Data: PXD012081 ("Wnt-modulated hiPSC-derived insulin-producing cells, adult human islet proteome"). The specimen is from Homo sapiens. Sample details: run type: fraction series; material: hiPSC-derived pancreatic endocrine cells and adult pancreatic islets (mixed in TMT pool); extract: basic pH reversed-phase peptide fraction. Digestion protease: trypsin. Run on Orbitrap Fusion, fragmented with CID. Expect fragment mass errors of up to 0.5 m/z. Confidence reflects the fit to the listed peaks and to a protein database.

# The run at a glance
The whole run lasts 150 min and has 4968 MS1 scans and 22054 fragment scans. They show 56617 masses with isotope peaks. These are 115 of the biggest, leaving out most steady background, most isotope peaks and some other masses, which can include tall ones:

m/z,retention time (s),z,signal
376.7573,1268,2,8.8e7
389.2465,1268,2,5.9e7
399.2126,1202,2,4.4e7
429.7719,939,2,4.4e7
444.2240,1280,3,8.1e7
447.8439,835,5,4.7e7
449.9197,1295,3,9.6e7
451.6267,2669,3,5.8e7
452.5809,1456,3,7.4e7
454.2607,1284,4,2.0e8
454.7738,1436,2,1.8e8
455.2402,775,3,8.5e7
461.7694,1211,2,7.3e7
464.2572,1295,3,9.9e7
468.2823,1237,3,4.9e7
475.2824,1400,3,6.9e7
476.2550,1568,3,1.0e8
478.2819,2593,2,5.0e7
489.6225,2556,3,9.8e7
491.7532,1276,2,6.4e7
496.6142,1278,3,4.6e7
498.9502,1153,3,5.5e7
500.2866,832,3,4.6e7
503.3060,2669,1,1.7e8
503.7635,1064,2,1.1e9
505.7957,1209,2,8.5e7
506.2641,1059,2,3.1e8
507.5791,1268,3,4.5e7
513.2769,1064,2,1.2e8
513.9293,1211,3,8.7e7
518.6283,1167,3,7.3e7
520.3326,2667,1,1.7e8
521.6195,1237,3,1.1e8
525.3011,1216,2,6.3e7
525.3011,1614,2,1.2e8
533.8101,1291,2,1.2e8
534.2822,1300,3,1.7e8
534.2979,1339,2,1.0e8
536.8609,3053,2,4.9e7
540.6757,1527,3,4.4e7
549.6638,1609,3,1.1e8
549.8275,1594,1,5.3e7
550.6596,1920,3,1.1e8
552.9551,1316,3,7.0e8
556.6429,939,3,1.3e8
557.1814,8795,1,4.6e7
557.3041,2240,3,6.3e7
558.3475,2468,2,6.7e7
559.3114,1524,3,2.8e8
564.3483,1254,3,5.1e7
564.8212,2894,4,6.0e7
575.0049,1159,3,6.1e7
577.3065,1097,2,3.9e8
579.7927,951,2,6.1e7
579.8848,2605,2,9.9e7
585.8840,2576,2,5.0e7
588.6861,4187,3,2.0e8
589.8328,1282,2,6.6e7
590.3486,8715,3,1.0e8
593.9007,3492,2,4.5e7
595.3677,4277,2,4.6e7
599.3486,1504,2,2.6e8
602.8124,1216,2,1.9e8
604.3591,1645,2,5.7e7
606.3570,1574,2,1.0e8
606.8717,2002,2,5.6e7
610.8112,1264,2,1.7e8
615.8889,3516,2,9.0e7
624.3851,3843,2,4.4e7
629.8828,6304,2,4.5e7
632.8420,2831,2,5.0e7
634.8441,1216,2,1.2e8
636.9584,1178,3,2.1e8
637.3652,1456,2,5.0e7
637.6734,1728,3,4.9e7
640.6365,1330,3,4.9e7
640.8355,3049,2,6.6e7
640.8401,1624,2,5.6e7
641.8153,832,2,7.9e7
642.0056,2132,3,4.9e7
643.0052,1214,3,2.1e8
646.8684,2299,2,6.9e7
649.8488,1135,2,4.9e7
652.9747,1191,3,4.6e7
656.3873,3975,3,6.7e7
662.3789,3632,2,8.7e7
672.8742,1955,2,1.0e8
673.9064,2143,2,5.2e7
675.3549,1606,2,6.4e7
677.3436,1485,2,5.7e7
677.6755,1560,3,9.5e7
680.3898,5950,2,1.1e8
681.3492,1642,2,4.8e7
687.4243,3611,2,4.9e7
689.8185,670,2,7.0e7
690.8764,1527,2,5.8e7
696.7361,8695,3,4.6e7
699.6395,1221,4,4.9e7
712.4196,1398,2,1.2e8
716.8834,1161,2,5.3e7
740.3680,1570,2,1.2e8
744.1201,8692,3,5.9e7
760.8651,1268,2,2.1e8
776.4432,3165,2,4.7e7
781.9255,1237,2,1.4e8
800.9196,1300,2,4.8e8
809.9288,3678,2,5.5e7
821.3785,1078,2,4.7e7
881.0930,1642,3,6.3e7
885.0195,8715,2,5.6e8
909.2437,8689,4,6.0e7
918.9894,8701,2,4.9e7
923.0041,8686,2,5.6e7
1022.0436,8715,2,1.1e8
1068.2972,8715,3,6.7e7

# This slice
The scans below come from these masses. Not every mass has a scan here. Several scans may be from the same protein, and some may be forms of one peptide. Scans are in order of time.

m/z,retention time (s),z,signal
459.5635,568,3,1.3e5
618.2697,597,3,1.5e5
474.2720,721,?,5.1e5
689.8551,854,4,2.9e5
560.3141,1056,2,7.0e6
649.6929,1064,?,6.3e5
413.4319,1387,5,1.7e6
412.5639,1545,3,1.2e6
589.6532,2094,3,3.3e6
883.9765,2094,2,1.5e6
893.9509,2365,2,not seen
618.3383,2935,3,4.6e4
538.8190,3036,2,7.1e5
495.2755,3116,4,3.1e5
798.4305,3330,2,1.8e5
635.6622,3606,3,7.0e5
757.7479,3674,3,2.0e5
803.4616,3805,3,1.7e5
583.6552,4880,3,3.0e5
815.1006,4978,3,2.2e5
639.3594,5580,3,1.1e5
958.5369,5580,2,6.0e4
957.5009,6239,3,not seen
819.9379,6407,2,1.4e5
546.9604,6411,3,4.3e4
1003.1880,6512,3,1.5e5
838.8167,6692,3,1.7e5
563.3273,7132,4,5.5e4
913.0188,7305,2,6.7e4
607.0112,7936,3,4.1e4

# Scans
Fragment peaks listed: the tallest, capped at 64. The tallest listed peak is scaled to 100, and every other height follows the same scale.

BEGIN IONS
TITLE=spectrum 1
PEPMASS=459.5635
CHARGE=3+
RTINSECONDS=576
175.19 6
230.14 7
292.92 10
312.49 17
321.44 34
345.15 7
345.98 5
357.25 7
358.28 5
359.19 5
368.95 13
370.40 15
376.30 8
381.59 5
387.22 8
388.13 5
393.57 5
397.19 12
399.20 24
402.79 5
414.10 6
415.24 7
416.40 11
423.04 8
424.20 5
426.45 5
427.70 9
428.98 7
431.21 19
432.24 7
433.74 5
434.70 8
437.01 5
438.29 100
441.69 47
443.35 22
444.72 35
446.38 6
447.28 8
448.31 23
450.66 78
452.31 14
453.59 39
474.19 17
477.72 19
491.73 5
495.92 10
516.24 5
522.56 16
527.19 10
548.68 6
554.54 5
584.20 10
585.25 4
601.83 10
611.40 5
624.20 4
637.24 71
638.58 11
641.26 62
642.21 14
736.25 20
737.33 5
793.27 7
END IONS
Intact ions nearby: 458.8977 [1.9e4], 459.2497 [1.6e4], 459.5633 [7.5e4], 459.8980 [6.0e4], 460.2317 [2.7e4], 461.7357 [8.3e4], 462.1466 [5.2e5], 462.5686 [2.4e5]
Candidate peptides: {"(tmt)-EDYVGGQSHR": "99%"}
Fragment assignments:
175.19	y(1)
292.92	y(5)++
321.44	y(6)++
359.19	b(1)
397.19	b(5)++
399.20	y(3)
443.35	y(8)-H2O++
452.31	y(8)++
453.59	p-H2O+++
474.19	b(2)
527.19	y(4)
584.20	y(5)
585.25	y(5) 13C
601.83	b(9)++
624.20	y(6)-NH3
637.24	b(3)
641.26	y(6)
642.21	y(6) 13C
736.25	b(4)
737.33	b(4) 13C
793.27	b(5)

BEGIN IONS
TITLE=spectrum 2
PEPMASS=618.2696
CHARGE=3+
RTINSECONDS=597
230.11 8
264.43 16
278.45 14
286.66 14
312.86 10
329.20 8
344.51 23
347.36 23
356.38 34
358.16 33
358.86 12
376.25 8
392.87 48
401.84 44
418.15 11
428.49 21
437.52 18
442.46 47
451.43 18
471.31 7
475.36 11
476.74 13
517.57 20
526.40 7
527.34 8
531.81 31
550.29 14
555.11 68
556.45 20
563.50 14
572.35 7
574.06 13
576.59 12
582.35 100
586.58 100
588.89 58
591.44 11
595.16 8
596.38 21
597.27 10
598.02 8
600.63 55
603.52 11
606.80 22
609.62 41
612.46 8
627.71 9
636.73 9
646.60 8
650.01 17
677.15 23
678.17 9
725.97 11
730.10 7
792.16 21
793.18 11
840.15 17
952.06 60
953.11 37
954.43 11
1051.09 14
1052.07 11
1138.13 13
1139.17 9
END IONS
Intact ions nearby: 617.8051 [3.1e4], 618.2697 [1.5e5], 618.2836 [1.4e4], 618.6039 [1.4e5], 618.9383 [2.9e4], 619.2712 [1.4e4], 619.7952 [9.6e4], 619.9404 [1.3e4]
Candidate peptides: {"(tmt)-TSHC(cam)SVC(cam)DNC(cam)VER": "99%"}
Fragment assignments:
358.16	b(4)++
401.84	b(5)++
418.15	b(2)
451.43	b(6)++
476.74	y(7)++
526.40	y(8)++
555.11	b(3)
588.89	b(8)++
612.46	p-H2O+++
636.73	b(9)-H2O++
650.01	y(10)++
677.15	y(5)
678.17	y(5) 13C
725.97	b(10)++
792.16	y(6)
793.18	y(6) 13C
840.15	b(12)++
952.06	y(7)
953.11	y(7) 13C
1051.09	y(8)
1052.07	y(8) 13C
1138.13	y(9)
1139.17	y(9) 13C

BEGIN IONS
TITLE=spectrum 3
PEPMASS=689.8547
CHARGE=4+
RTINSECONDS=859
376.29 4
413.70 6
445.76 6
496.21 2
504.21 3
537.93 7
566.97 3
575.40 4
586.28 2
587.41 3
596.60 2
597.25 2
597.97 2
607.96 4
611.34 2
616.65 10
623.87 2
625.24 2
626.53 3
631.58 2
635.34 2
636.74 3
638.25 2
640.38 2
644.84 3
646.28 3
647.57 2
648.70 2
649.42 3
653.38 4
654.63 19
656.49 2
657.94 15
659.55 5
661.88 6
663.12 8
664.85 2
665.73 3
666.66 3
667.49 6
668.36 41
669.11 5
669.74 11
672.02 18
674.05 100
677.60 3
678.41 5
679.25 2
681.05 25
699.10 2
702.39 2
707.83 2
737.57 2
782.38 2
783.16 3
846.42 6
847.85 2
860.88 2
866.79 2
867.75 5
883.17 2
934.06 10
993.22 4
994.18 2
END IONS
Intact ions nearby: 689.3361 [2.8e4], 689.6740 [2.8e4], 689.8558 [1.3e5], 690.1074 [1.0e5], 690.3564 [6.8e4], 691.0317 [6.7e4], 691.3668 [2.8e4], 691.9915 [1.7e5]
Candidate peptides: {"(tmt)-RM(ox)QNDTAENETTEK(tmt)EEK(tmt)": "90%"}
Fragment assignments:
376.29	y(1)
934.06	y(12)++

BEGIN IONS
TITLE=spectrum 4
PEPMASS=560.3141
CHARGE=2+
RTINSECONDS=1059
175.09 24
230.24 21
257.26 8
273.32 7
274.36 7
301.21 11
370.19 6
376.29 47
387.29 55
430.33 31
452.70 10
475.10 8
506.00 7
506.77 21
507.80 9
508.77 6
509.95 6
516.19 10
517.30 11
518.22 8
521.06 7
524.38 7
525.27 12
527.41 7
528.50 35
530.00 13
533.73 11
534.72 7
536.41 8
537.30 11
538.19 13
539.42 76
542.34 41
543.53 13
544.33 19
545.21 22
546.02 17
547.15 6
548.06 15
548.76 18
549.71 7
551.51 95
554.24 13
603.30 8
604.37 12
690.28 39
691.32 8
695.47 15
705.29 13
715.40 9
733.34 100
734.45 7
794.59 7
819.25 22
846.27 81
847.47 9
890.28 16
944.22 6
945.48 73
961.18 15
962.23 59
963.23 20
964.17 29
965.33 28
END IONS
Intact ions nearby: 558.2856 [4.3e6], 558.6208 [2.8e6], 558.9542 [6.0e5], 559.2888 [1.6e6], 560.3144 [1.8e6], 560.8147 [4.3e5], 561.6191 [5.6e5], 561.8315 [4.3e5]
Candidate peptides: {"(tmt)-AESSELVR": "99%"}
Fragment assignments:
175.09	y(1)
273.32	a(1)
274.36	y(2)
301.21	b(1)
370.19	y(3)-NH3
387.29	y(3)
430.33	b(2)
516.19	y(4)
517.30	b(3)
551.51	p-H2O++
603.30	y(5)
604.37	b(4)
690.28	y(6)
691.32	y(6) 13C
715.40	b(5)-H2O
733.34	b(5)
734.45	b(5) 13C
819.25	y(7)
846.27	b(6)
847.47	b(6) 13C
945.48	b(7)

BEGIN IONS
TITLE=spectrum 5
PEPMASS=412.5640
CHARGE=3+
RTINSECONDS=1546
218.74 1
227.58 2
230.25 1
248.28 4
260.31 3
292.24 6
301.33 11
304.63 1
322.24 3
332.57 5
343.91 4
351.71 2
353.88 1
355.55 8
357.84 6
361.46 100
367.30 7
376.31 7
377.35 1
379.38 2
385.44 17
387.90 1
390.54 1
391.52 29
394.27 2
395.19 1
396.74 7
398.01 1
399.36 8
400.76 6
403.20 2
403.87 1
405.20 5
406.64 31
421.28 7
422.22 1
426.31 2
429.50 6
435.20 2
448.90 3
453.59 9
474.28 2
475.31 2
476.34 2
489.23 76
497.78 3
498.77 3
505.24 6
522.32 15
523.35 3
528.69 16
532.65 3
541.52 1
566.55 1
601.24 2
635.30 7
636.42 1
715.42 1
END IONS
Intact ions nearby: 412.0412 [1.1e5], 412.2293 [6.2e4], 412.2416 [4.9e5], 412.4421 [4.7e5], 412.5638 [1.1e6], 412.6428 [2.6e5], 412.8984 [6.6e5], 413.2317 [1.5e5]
Candidate peptides: {"(tmt)-HSM(ox)LTVFR": "99%"}
Fragment assignments:
301.33	b(3)++
322.24	y(2)
357.84	b(4)++
367.30	b(1)
391.52	y(6)++
399.36	b(5)-H2O++
406.64	p-H2O+++
421.28	y(3)
422.22	y(3) 13C
522.32	y(4)
523.35	y(4) 13C
601.24	b(3)
635.30	y(5)
636.42	y(5) 13C

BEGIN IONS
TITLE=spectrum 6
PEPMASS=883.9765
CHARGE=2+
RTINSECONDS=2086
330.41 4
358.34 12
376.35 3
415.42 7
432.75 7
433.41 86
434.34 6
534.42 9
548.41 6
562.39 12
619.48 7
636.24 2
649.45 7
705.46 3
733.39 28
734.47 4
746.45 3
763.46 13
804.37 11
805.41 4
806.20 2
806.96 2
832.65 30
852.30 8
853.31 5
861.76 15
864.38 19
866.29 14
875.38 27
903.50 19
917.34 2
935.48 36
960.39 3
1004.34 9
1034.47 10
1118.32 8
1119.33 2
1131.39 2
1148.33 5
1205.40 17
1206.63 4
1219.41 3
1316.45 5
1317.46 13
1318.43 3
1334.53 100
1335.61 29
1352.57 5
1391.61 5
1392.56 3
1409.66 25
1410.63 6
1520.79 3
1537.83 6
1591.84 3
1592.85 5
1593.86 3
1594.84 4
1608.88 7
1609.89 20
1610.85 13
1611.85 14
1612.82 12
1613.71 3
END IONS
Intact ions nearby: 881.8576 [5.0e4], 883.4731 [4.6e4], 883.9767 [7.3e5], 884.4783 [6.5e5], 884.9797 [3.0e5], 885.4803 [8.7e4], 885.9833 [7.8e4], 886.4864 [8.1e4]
Candidate peptides: {"(tmt)-QGFGNVATNTDGK(tmt)": "99%"}
Fragment assignments:
330.41	a(1)
358.34	b(1) or y(1)-H2O
376.35	y(1)
432.75	y(6)++
433.41	y(2)
434.34	y(2) 13C
534.42	a(3)
548.41	y(3)
562.39	b(3)
619.48	b(4)
649.45	y(4)
733.39	b(5)
734.47	b(5) 13C
746.45	y(5)-NH3
763.46	y(5)
804.37	a(6)
832.65	b(6)
864.38	y(6)
903.50	b(7)
917.34	y(7)-H2O
935.48	y(7)
1004.34	b(8)
1034.47	y(8)
1118.32	b(9)
1119.33	b(9) 13C
1205.40	y(10)
1317.46	b(11)-NH3
1318.43	b(11)-NH3 13C
1334.53	b(11)
1335.61	b(11) 13C
1352.57	y(11)
1409.66	y(12)
1410.63	y(12) 13C

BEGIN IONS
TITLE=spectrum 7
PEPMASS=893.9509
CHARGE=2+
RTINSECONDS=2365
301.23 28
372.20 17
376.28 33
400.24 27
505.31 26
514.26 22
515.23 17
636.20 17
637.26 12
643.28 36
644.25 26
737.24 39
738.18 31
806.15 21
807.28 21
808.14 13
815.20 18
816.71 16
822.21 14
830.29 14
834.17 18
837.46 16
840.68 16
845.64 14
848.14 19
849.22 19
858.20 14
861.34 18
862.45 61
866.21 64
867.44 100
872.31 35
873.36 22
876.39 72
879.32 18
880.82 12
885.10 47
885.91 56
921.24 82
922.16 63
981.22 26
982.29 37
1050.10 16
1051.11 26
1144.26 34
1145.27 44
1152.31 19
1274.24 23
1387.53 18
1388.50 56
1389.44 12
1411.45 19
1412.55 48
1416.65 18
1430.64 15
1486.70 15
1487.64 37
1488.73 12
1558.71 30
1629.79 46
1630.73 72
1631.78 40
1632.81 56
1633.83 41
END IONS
Candidate peptides: {"(tmt)-AVNEYDETMEK(tmt)": "99%"}
Fragment assignments:
301.23	b(1)
372.20	a(2)
376.28	y(1)
400.24	b(2)
505.31	y(2)
514.26	b(3)
636.20	y(3)
643.28	b(4)
737.24	y(4)
806.15	b(5)
849.22	y(5)-NH3
866.21	y(5)
885.10	p-H2O++
921.24	b(6)
981.22	y(6)
1050.10	b(7)
1144.26	y(7)
1387.53	y(9)
1411.45	b(10)
1486.70	y(10)

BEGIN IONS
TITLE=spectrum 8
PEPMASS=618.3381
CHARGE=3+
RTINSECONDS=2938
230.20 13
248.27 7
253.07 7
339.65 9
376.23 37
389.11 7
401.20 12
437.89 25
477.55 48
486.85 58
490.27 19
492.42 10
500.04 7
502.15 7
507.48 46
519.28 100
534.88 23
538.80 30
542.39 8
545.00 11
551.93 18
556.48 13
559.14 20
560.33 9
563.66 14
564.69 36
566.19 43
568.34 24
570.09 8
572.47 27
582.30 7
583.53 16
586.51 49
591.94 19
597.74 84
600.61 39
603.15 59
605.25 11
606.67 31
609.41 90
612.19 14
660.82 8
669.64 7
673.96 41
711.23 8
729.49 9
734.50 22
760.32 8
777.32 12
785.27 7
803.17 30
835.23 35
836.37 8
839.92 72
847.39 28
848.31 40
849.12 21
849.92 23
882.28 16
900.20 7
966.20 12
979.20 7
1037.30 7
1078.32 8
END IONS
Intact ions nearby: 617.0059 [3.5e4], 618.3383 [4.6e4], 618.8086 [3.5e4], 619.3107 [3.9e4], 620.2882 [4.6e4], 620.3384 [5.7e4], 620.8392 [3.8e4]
Candidate peptides: {"(tmt)-YREVPPPYDMK(tmt)": "99%"}
Fragment assignments:
339.65	b(3)++
376.23	y(1)
389.11	b(4)++
437.89	b(5)++
490.27	y(6)++ or y(2)-NH3
507.48	y(2)
534.88	b(7)++
538.80	y(7)++
605.25	y(3)-NH3
673.96	b(9)++
760.32	b(4)-NH3
777.32	b(4)
785.27	y(4)
882.28	y(5)

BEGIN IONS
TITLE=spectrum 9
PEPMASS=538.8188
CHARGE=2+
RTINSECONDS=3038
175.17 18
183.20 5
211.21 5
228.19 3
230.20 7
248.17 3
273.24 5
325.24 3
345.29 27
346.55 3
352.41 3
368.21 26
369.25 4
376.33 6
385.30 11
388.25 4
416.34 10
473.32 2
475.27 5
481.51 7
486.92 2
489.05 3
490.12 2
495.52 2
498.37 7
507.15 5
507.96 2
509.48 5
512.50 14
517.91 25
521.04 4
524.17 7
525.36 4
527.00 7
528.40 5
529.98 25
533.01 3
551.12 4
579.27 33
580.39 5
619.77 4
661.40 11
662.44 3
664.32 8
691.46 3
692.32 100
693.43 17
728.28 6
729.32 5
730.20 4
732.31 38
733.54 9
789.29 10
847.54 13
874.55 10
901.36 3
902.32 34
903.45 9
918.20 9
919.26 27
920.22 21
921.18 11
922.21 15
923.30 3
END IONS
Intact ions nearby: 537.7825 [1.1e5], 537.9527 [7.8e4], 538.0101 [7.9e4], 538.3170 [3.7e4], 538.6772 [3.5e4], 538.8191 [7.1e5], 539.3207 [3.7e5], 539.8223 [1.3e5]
Candidate peptides: {"(tmt)-DAYLPLR": "99%"}
Fragment assignments:
175.17	y(1)
345.29	b(1)
368.21	y(3)-NH3
369.25	y(3)-NH3 13C
385.30	y(3)
388.25	a(2)
416.34	b(2)
498.37	y(4)
529.98	p-H2O++
579.27	b(3)
580.39	b(3) 13C
661.40	y(5)
662.44	y(5) 13C
692.32	b(4)
693.43	b(4) 13C
732.31	y(6)
789.29	b(5)
874.55	a(6)
902.32	b(6)
903.45	b(6) 13C

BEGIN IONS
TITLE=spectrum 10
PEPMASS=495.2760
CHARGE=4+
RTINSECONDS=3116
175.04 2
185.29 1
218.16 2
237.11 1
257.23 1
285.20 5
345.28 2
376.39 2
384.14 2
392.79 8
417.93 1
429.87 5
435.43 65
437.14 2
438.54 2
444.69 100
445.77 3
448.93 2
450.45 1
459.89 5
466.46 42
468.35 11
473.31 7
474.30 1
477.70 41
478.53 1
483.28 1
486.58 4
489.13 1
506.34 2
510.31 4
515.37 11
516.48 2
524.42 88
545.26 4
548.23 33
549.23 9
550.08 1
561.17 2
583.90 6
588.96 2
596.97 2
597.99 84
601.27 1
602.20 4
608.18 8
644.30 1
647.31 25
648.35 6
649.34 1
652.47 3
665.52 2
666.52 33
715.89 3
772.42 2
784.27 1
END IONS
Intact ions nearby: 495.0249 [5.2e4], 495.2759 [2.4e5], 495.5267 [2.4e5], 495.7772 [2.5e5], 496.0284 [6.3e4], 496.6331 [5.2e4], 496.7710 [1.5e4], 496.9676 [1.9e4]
Candidate peptides: {"(tmt)-DSEK(tmt)EFHVLPYR": "99%"}
Fragment assignments:
345.28	b(1)
392.79	y(6)++
435.43	y(3)
444.69	b(7)+++
459.89	b(4)++
466.46	y(7)++
477.70	b(8)+++
515.37	b(9)+++ or b(5)-H2O++
524.42	b(5)++
548.23	y(4)
549.23	y(4) 13C
597.99	b(6)++
647.31	y(5)
648.35	y(5) 13C
666.52	b(7)++
715.89	b(8)++
772.42	b(9)++

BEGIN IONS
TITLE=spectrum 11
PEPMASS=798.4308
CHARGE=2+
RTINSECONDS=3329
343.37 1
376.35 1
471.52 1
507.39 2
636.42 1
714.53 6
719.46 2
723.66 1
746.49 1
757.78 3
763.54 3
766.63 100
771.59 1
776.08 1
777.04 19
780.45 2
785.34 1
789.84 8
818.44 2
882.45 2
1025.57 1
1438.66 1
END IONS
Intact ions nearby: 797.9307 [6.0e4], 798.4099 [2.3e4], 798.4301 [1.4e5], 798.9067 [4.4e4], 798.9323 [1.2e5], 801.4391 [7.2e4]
Candidate peptides: {"(tmt)-LQQDVM(ox)EMK(tmt)": "99%"}
Fragment assignments:
376.35	y(1)
507.39	y(2)
636.42	y(3)
714.53	b(4)
766.63	y(4)-NH3
882.45	y(5)

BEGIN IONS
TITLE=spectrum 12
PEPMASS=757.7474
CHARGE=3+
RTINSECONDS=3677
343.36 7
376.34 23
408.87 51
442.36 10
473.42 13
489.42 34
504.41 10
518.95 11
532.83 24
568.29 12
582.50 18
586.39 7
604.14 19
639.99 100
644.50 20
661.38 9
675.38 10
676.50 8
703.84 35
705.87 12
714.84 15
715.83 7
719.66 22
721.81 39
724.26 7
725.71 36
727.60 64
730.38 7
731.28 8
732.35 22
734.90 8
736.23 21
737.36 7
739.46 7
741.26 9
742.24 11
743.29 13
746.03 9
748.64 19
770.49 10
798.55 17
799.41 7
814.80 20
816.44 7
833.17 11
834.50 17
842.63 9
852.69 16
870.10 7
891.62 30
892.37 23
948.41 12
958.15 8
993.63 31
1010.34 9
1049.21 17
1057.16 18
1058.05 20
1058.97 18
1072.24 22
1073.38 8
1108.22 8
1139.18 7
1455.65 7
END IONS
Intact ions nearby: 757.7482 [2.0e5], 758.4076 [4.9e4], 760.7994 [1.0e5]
Candidate peptides: {"(tmt)-GK(tmt)GDTFVDC(cam)TGADIK(tmt)": "99%"}
Fragment assignments:
376.34	y(1)
408.87	b(4)++
489.42	y(2)
532.83	b(6)++
582.50	b(7)++
586.39	y(3)-H2O
639.99	b(8)++
644.50	b(2)
675.38	y(4)
732.35	y(5)
770.49	b(10)++
798.55	b(4)-H2O
799.41	b(4)-H2O 13C
814.80	y(13)++
834.50	b(12)++
948.41	b(14)++
1455.65	y(11)

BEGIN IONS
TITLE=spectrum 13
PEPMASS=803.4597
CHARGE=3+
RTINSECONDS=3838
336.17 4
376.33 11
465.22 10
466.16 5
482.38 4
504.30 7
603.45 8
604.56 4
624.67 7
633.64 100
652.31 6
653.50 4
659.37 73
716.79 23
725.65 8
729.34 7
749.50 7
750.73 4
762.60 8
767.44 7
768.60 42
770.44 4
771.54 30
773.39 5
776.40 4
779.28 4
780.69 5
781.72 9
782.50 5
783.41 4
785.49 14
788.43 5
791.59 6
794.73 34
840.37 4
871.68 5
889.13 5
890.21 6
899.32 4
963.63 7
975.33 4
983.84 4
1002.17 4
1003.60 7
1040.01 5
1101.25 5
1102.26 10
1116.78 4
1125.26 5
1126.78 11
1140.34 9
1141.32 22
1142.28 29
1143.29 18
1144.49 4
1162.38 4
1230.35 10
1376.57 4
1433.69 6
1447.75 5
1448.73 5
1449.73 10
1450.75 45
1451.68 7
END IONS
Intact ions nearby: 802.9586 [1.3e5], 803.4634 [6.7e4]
Candidate peptides: not identified

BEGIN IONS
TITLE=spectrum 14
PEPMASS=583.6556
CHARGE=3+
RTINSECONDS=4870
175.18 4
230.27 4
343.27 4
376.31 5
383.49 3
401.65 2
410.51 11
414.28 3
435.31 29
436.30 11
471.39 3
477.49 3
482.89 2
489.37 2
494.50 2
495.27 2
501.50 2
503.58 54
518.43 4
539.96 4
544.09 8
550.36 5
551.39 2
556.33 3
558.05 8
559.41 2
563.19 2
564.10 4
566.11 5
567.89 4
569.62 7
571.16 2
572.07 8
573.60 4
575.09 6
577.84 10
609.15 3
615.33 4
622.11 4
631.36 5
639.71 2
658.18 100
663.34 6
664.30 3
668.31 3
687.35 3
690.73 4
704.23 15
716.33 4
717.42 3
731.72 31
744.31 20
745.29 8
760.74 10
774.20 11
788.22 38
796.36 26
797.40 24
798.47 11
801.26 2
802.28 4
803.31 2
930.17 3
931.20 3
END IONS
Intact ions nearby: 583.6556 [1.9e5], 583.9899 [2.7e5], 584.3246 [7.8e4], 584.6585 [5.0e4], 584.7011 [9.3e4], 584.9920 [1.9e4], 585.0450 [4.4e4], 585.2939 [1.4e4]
Candidate peptides: {"(tmt)-LAGSGEGERLDFLR": "99%"}
Fragment assignments:
175.18	y(1)
343.27	b(1)
410.51	y(6)++
414.28	b(2)
435.31	y(3)
436.30	y(3) 13C
471.39	b(3)
503.58	y(8)++
550.36	y(4)
551.39	y(4) 13C
567.89	y(9)++
577.84	p-H2O+++
615.33	b(5)
658.18	b(11)++
663.34	y(5)
664.30	y(5) 13C
668.31	y(12)++
704.23	y(13)++
731.72	b(12)++
744.31	b(6)
745.29	b(6) 13C
788.22	b(13)++

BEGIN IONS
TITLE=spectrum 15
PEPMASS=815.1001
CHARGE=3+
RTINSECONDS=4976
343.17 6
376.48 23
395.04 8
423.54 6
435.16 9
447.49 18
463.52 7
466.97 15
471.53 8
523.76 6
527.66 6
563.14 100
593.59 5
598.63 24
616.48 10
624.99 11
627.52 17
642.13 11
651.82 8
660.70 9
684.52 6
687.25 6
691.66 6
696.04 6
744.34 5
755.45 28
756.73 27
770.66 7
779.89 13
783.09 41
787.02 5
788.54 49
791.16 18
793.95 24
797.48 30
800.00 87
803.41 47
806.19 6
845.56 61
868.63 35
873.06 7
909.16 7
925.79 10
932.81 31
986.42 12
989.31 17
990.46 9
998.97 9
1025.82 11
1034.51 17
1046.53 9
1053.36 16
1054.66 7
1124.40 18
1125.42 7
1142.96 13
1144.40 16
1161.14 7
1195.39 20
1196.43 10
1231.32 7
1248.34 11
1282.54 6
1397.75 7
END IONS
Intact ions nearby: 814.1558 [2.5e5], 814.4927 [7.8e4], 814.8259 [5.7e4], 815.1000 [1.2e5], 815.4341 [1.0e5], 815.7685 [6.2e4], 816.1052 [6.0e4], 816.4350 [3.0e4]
Candidate peptides: {"(tmt)-LQGVGALGQAASDNSGPEDAK(tmt)": "99%"}
Fragment assignments:
376.48	y(1)
395.04	y(5)++
423.54	y(6)++
447.49	y(2)
466.97	y(7)++
471.53	b(2)
563.14	b(10)++
598.63	b(11)++
624.99	y(10)++
627.52	b(4)
642.13	b(12)++
660.70	y(11)++
684.52	b(5)
691.66	y(4)
696.04	y(12)++
755.45	b(6)
756.73	b(14)++
770.66	y(5)-H2O
788.54	y(5)
791.16	b(15)-H2O++
800.00	b(15)++
845.56	y(6)
868.63	b(7)
909.16	y(17)++
925.79	b(8)
932.81	y(7) or b(18)-H2O++
998.97	b(19)++
1025.82	b(20)-H2O++ or a(9)
1034.51	b(20)++
1046.53	y(8)
1397.75	b(13)

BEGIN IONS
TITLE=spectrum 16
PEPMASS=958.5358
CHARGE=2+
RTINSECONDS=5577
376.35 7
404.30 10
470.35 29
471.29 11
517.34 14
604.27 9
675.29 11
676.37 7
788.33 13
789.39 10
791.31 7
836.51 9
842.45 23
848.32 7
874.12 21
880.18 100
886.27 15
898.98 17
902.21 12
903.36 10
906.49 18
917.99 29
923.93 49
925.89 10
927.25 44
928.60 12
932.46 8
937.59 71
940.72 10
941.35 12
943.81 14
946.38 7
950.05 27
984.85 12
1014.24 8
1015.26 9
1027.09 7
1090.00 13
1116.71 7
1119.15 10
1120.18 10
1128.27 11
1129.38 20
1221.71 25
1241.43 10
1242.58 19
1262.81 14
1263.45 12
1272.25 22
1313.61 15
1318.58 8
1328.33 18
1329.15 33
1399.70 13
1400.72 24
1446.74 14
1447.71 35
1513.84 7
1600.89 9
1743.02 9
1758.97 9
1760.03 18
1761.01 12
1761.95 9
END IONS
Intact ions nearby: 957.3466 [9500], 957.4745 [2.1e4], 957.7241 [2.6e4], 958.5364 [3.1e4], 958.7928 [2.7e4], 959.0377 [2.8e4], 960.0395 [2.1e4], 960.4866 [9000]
Candidate peptides: {"(tmt)-SSISALNSSQLEPVVR": "99%"}
Fragment assignments:
376.35	a(2)
404.30	b(2)
470.35	y(4)
471.29	y(4) 13C
517.34	b(3)
604.27	b(4)
675.29	b(5)
788.33	b(6)
791.31	y(15)-H2O++
927.25	y(8)
1241.43	y(11)
1399.70	y(13)
1446.74	b(12)

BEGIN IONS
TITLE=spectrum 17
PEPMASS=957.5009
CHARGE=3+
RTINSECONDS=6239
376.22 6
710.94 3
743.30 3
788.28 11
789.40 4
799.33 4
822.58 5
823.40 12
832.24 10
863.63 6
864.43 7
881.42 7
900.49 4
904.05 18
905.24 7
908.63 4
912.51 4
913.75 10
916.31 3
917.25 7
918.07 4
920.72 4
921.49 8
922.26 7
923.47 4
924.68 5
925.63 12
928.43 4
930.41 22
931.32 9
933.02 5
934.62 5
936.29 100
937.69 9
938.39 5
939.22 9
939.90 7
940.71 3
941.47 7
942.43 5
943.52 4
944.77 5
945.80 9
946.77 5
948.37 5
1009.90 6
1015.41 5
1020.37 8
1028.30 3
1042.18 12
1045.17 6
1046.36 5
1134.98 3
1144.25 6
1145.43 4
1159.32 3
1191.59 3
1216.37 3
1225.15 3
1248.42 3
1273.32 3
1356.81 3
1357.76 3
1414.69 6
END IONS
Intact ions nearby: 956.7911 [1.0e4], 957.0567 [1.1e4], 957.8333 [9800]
Candidate peptides: {"(tmt)-EFRFEPSSQM(ox)IEVQEGQNLK(tmt)": "99%"}
Fragment assignments:
376.22	y(1)
788.28	y(5)
789.40	y(5) 13C
799.33	b(11)++
913.75	b(13)++
917.25	y(6)
918.07	y(6) 13C
921.49	b(5)-NH3
938.39	b(5)
1042.18	b(15)++

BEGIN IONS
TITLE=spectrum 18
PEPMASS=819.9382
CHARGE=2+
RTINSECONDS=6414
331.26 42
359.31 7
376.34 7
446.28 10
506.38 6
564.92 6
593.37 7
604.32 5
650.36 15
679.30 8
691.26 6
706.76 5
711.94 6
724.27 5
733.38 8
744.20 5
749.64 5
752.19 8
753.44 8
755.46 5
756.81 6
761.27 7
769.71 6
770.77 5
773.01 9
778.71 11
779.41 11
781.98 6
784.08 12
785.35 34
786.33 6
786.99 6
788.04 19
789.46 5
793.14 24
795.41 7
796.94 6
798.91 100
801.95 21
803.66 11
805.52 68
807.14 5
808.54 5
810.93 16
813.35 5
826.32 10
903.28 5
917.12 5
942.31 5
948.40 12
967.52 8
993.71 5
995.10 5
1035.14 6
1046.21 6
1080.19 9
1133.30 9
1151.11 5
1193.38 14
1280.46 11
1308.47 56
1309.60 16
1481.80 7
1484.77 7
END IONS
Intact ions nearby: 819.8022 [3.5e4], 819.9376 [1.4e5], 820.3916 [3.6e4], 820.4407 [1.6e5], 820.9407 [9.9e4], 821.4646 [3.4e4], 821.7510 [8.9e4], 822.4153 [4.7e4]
Candidate peptides: {"(tmt)-EFSGYPGLLN(deam)GVR": "99%"}
Fragment assignments:
331.26	y(3) or a(1)
446.28	y(4)
650.36	b(4)
785.35	a(5)
795.41	b(5)-H2O
810.93	p-H2O++
813.35	b(5)
826.32	y(8)
1080.19	b(8)
1133.30	y(11)
1193.38	b(9)
1280.46	y(12)
1308.47	b(10)
1309.60	b(10) 13C

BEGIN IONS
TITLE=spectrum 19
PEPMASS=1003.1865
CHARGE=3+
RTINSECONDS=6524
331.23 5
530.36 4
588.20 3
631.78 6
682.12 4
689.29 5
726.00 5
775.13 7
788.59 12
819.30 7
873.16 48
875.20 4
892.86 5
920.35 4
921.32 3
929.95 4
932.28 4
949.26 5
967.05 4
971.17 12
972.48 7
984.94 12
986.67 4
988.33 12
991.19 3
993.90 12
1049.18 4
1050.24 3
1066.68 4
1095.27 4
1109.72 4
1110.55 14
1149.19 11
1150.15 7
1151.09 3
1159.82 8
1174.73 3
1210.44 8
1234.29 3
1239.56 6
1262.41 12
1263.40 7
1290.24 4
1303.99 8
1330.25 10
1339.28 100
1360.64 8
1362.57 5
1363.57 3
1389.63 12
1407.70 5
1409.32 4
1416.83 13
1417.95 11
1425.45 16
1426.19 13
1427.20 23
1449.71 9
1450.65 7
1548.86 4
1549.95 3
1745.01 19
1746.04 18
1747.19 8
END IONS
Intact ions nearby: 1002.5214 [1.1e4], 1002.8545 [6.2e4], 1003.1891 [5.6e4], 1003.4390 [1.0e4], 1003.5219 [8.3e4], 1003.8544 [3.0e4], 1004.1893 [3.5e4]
Candidate peptides: {"(tmt)-TPC(cam)TVSC(cam)N(deam)IPVVSGK(tmt)EC(cam)EEIIR": "75%", "(tmt)-TPC(cam)TVSC(cam)NIPVVSGK(tmt)EC(cam)EEIIR at M+1": "10%"}
Fragment assignments for the leading candidate:
331.23	b(1)
530.36	y(4)
588.20	b(3)
682.12	y(9)++
689.29	b(4)
775.13	y(11)++
788.59	b(5)
819.30	y(6)
873.16	y(13)++
1095.27	b(16)++
1110.55	y(17)++
1159.82	y(18)++
1210.44	y(19)++
1239.56	b(18)++
1303.99	b(19)++
1330.25	y(21)-H2O++
1339.28	y(21)++
1360.64	b(10)
1362.57	y(9)
1363.57	y(9) 13C
1449.71	y(10)
1450.65	y(10) 13C
1548.86	y(11)
1549.95	y(11) 13C
1745.01	y(13)
1746.04	y(13) 13C

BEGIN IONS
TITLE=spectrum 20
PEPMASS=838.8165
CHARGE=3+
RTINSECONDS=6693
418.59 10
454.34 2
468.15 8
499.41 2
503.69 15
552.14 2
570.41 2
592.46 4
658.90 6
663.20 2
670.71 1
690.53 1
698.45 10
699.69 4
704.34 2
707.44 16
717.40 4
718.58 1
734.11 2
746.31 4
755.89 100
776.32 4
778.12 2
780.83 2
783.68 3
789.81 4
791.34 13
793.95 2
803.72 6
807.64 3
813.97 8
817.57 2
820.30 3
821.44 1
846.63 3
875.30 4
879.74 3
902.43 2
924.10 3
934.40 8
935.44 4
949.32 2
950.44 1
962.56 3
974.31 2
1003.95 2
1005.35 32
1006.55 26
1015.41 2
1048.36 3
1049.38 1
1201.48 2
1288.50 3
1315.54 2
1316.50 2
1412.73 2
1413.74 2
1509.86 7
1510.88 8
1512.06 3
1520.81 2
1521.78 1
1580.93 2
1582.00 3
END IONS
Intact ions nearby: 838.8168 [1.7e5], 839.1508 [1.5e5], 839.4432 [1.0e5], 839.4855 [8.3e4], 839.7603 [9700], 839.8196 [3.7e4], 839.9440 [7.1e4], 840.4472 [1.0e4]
Candidate peptides: {"(tmt)-AVVAQHVAPPPGIVEIDSEK(tmt)": "99%"}
Fragment assignments:
418.59	b(6)++
503.69	b(8)++
570.41	b(4)
592.46	y(3)
698.45	b(5)
707.44	y(4)
734.11	b(13)++
755.89	y(12)++
783.68	b(14)++
791.34	y(13)++
820.30	y(5)
821.44	y(5) 13C
934.40	b(7)
935.44	b(7) 13C
1005.35	b(18)++ or b(8)
1412.73	y(11)
1509.86	y(12)
1510.88	y(12) 13C
1580.93	y(13)
1582.00	y(13) 13C

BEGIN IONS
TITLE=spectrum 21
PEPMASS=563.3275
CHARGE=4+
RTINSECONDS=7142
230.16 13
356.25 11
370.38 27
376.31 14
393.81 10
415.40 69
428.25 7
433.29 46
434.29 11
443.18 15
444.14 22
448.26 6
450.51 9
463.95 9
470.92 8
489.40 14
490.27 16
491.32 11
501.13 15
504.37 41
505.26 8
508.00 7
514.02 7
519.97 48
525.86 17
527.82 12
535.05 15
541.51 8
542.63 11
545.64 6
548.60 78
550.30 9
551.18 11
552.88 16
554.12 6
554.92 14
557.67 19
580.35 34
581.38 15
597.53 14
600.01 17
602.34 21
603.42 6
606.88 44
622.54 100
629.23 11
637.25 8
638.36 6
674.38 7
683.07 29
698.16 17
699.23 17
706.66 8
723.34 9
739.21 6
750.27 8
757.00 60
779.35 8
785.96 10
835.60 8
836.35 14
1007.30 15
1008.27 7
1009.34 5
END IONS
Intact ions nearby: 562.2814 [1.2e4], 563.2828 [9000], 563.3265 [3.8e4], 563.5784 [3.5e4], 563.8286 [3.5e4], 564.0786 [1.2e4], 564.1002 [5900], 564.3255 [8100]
Candidate peptides: {"(tmt)-C(cam)VLHFK(tmt)PC(cam)GLFGK(tmt)": "99%"}
Fragment assignments:
370.38	b(4)++
376.31	y(1)
415.40	b(6)+++ or y(2)-H2O
433.29	y(2)
434.29	y(2) 13C
489.40	b(2)
501.13	b(8)+++
504.37	y(7)++
519.97	b(9)+++
580.35	y(3)
581.38	y(3) 13C
602.34	b(3)
603.42	b(3) 13C
606.88	b(11)+++
622.54	b(6)++
683.07	y(8)++
739.21	b(4)
750.27	y(5)
779.35	b(9)++
836.35	b(10)++

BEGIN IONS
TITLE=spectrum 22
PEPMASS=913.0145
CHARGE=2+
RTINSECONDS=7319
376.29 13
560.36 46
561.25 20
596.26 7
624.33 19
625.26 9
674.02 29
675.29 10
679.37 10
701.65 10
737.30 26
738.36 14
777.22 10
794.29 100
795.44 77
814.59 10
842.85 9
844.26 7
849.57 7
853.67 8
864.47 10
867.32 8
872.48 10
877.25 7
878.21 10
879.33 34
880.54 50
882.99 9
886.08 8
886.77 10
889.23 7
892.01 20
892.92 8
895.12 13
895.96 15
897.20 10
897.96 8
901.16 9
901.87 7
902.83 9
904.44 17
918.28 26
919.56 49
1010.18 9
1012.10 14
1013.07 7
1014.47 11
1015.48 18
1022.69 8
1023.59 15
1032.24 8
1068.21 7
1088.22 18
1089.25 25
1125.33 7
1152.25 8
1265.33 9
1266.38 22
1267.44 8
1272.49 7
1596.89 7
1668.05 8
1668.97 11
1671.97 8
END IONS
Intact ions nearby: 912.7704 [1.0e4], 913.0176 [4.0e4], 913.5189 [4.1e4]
Candidate peptides: {"(tmt)-GSSYLGIPFNPSK(tmt)": "99%"}
Fragment assignments:
376.29	y(1)
560.36	y(3)
561.25	y(3) 13C
596.26	a(4)
624.33	b(4)
625.26	b(4) 13C
674.02	y(10)-H2O++ or y(4)
737.30	b(5)
738.36	b(5) 13C
794.29	b(6)
889.23	b(7)-H2O
918.28	y(6)
1014.47	y(7)-NH3
1265.33	b(10)

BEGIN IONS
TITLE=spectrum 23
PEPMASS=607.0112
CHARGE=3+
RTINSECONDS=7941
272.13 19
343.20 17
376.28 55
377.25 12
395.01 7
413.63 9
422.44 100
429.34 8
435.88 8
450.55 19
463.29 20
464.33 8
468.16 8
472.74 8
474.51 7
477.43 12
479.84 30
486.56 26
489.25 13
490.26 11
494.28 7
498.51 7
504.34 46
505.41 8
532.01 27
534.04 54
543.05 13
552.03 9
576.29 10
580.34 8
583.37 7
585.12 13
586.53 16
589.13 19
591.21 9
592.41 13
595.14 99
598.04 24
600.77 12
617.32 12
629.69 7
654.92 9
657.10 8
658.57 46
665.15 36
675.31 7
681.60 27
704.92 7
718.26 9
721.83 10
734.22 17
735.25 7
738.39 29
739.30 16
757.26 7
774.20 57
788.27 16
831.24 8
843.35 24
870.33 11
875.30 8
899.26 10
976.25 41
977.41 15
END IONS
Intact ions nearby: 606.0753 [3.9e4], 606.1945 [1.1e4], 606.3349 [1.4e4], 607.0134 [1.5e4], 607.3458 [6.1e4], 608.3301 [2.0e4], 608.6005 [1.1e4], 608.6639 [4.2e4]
Candidate peptides: {"(tmt)-WC(cam)VLSTPEIQK(tmt)": "99%"}
Fragment assignments:
376.28	y(1)
377.25	y(1) 13C
422.44	y(5)++
429.34	b(5)-H2O++
472.74	y(6)++
479.84	b(6)-H2O++
504.34	y(2)
505.41	y(2) 13C
576.29	b(2)
617.32	y(3)
657.10	b(3)-H2O
658.57	b(9)++
675.31	b(3)
788.27	b(4)
843.35	y(5)
875.30	b(5)
976.25	b(6)
977.41	b(6) 13C

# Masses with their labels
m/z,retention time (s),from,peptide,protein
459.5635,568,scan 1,(tmt)-EDYVGGQSHR,RBBP6
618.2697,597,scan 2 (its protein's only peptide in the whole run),(tmt)-TSHC(cam)SVC(cam)DNC(cam)VER,ZDHHC18 (rests on one peptide)
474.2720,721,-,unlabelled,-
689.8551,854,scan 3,(tmt)-RM(ox)QNDTAENETTEK(tmt)EEK(tmt),CALD1
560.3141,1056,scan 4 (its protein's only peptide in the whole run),(tmt)-AESSELVR,P4HTM (rests on one peptide)
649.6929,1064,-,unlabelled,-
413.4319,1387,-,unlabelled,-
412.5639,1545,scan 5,(tmt)-HSM(ox)LTVFR,AGPAT1
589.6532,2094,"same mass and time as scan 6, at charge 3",(tmt)-QGFGNVATNTDGK(tmt),FGB
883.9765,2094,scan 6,(tmt)-QGFGNVATNTDGK(tmt),FGB
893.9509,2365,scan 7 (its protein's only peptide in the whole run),(tmt)-AVNEYDETMEK(tmt),IFT70B (or a close relative) (rests on one peptide)
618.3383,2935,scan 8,(tmt)-YREVPPPYDMK(tmt),RBBP6
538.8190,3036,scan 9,(tmt)-DAYLPLR,POLD1
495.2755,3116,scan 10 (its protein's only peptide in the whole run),(tmt)-DSEK(tmt)EFHVLPYR,ODR4 (rests on one peptide)
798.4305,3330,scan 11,(tmt)-LQQDVM(ox)EMK(tmt),KIF21A
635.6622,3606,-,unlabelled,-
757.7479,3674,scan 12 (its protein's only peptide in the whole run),(tmt)-GK(tmt)GDTFVDC(cam)TGADIK(tmt),SHCBP1 (rests on one peptide)
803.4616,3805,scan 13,unlabelled,-
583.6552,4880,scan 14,(tmt)-LAGSGEGERLDFLR,PGGT1B
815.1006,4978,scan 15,(tmt)-LQGVGALGQAASDNSGPEDAK(tmt),NOMO2 (or a close relative)
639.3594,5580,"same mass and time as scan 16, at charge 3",(tmt)-SSISALNSSQLEPVVR,DOCK7
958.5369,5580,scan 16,(tmt)-SSISALNSSQLEPVVR,DOCK7
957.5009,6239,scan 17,(tmt)-EFRFEPSSQM(ox)IEVQEGQNLK(tmt),NOMO2 (or a close relative)
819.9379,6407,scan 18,(tmt)-EFSGYPGLLN(deam)GVR,WDR89
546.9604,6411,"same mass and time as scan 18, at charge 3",(tmt)-EFSGYPGLLN(deam)GVR,WDR89
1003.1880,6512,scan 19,(tmt)-TPC(cam)TVSC(cam)N(deam)IPVVSGK(tmt)EC(cam)EEIIR (modification uncertain),FGB
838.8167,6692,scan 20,(tmt)-AVVAQHVAPPPGIVEIDSEK(tmt),ARID2
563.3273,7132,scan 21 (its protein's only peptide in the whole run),(tmt)-C(cam)VLHFK(tmt)PC(cam)GLFGK(tmt),OSBPL2 (rests on one peptide)
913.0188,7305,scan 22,(tmt)-GSSYLGIPFNPSK(tmt),PGGT1B
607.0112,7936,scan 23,(tmt)-WC(cam)VLSTPEIQK(tmt),MELTF

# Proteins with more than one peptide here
- Scans 1 and 8: 2 peptides of E3 ubiquitin-protein ligase RBBP6 (RBBP6, Q7Z6E9). These scans cover residues 799-809 and 881-890 of its 1792 residues.
- Scans 6 and 19: 2 peptides of Fibrinogen beta chain (FGB, P02675). These scans cover residues 225-246 and 301-313 of its 491 residues.
- Scans 14 and 22: 2 peptides of Geranylgeranyl transferase type-1 subunit beta (PGGT1B, P53609). These scans cover residues 9-22 and 97-109 of its 377 residues.
- Scans 15 and 17: 2 peptides of BOS complex subunit NOMO2 (NOMO2, Q5JPE7). These scans cover residues 932-951 and 1191-1211 of its 1267 residues. Each could also come from a close relative.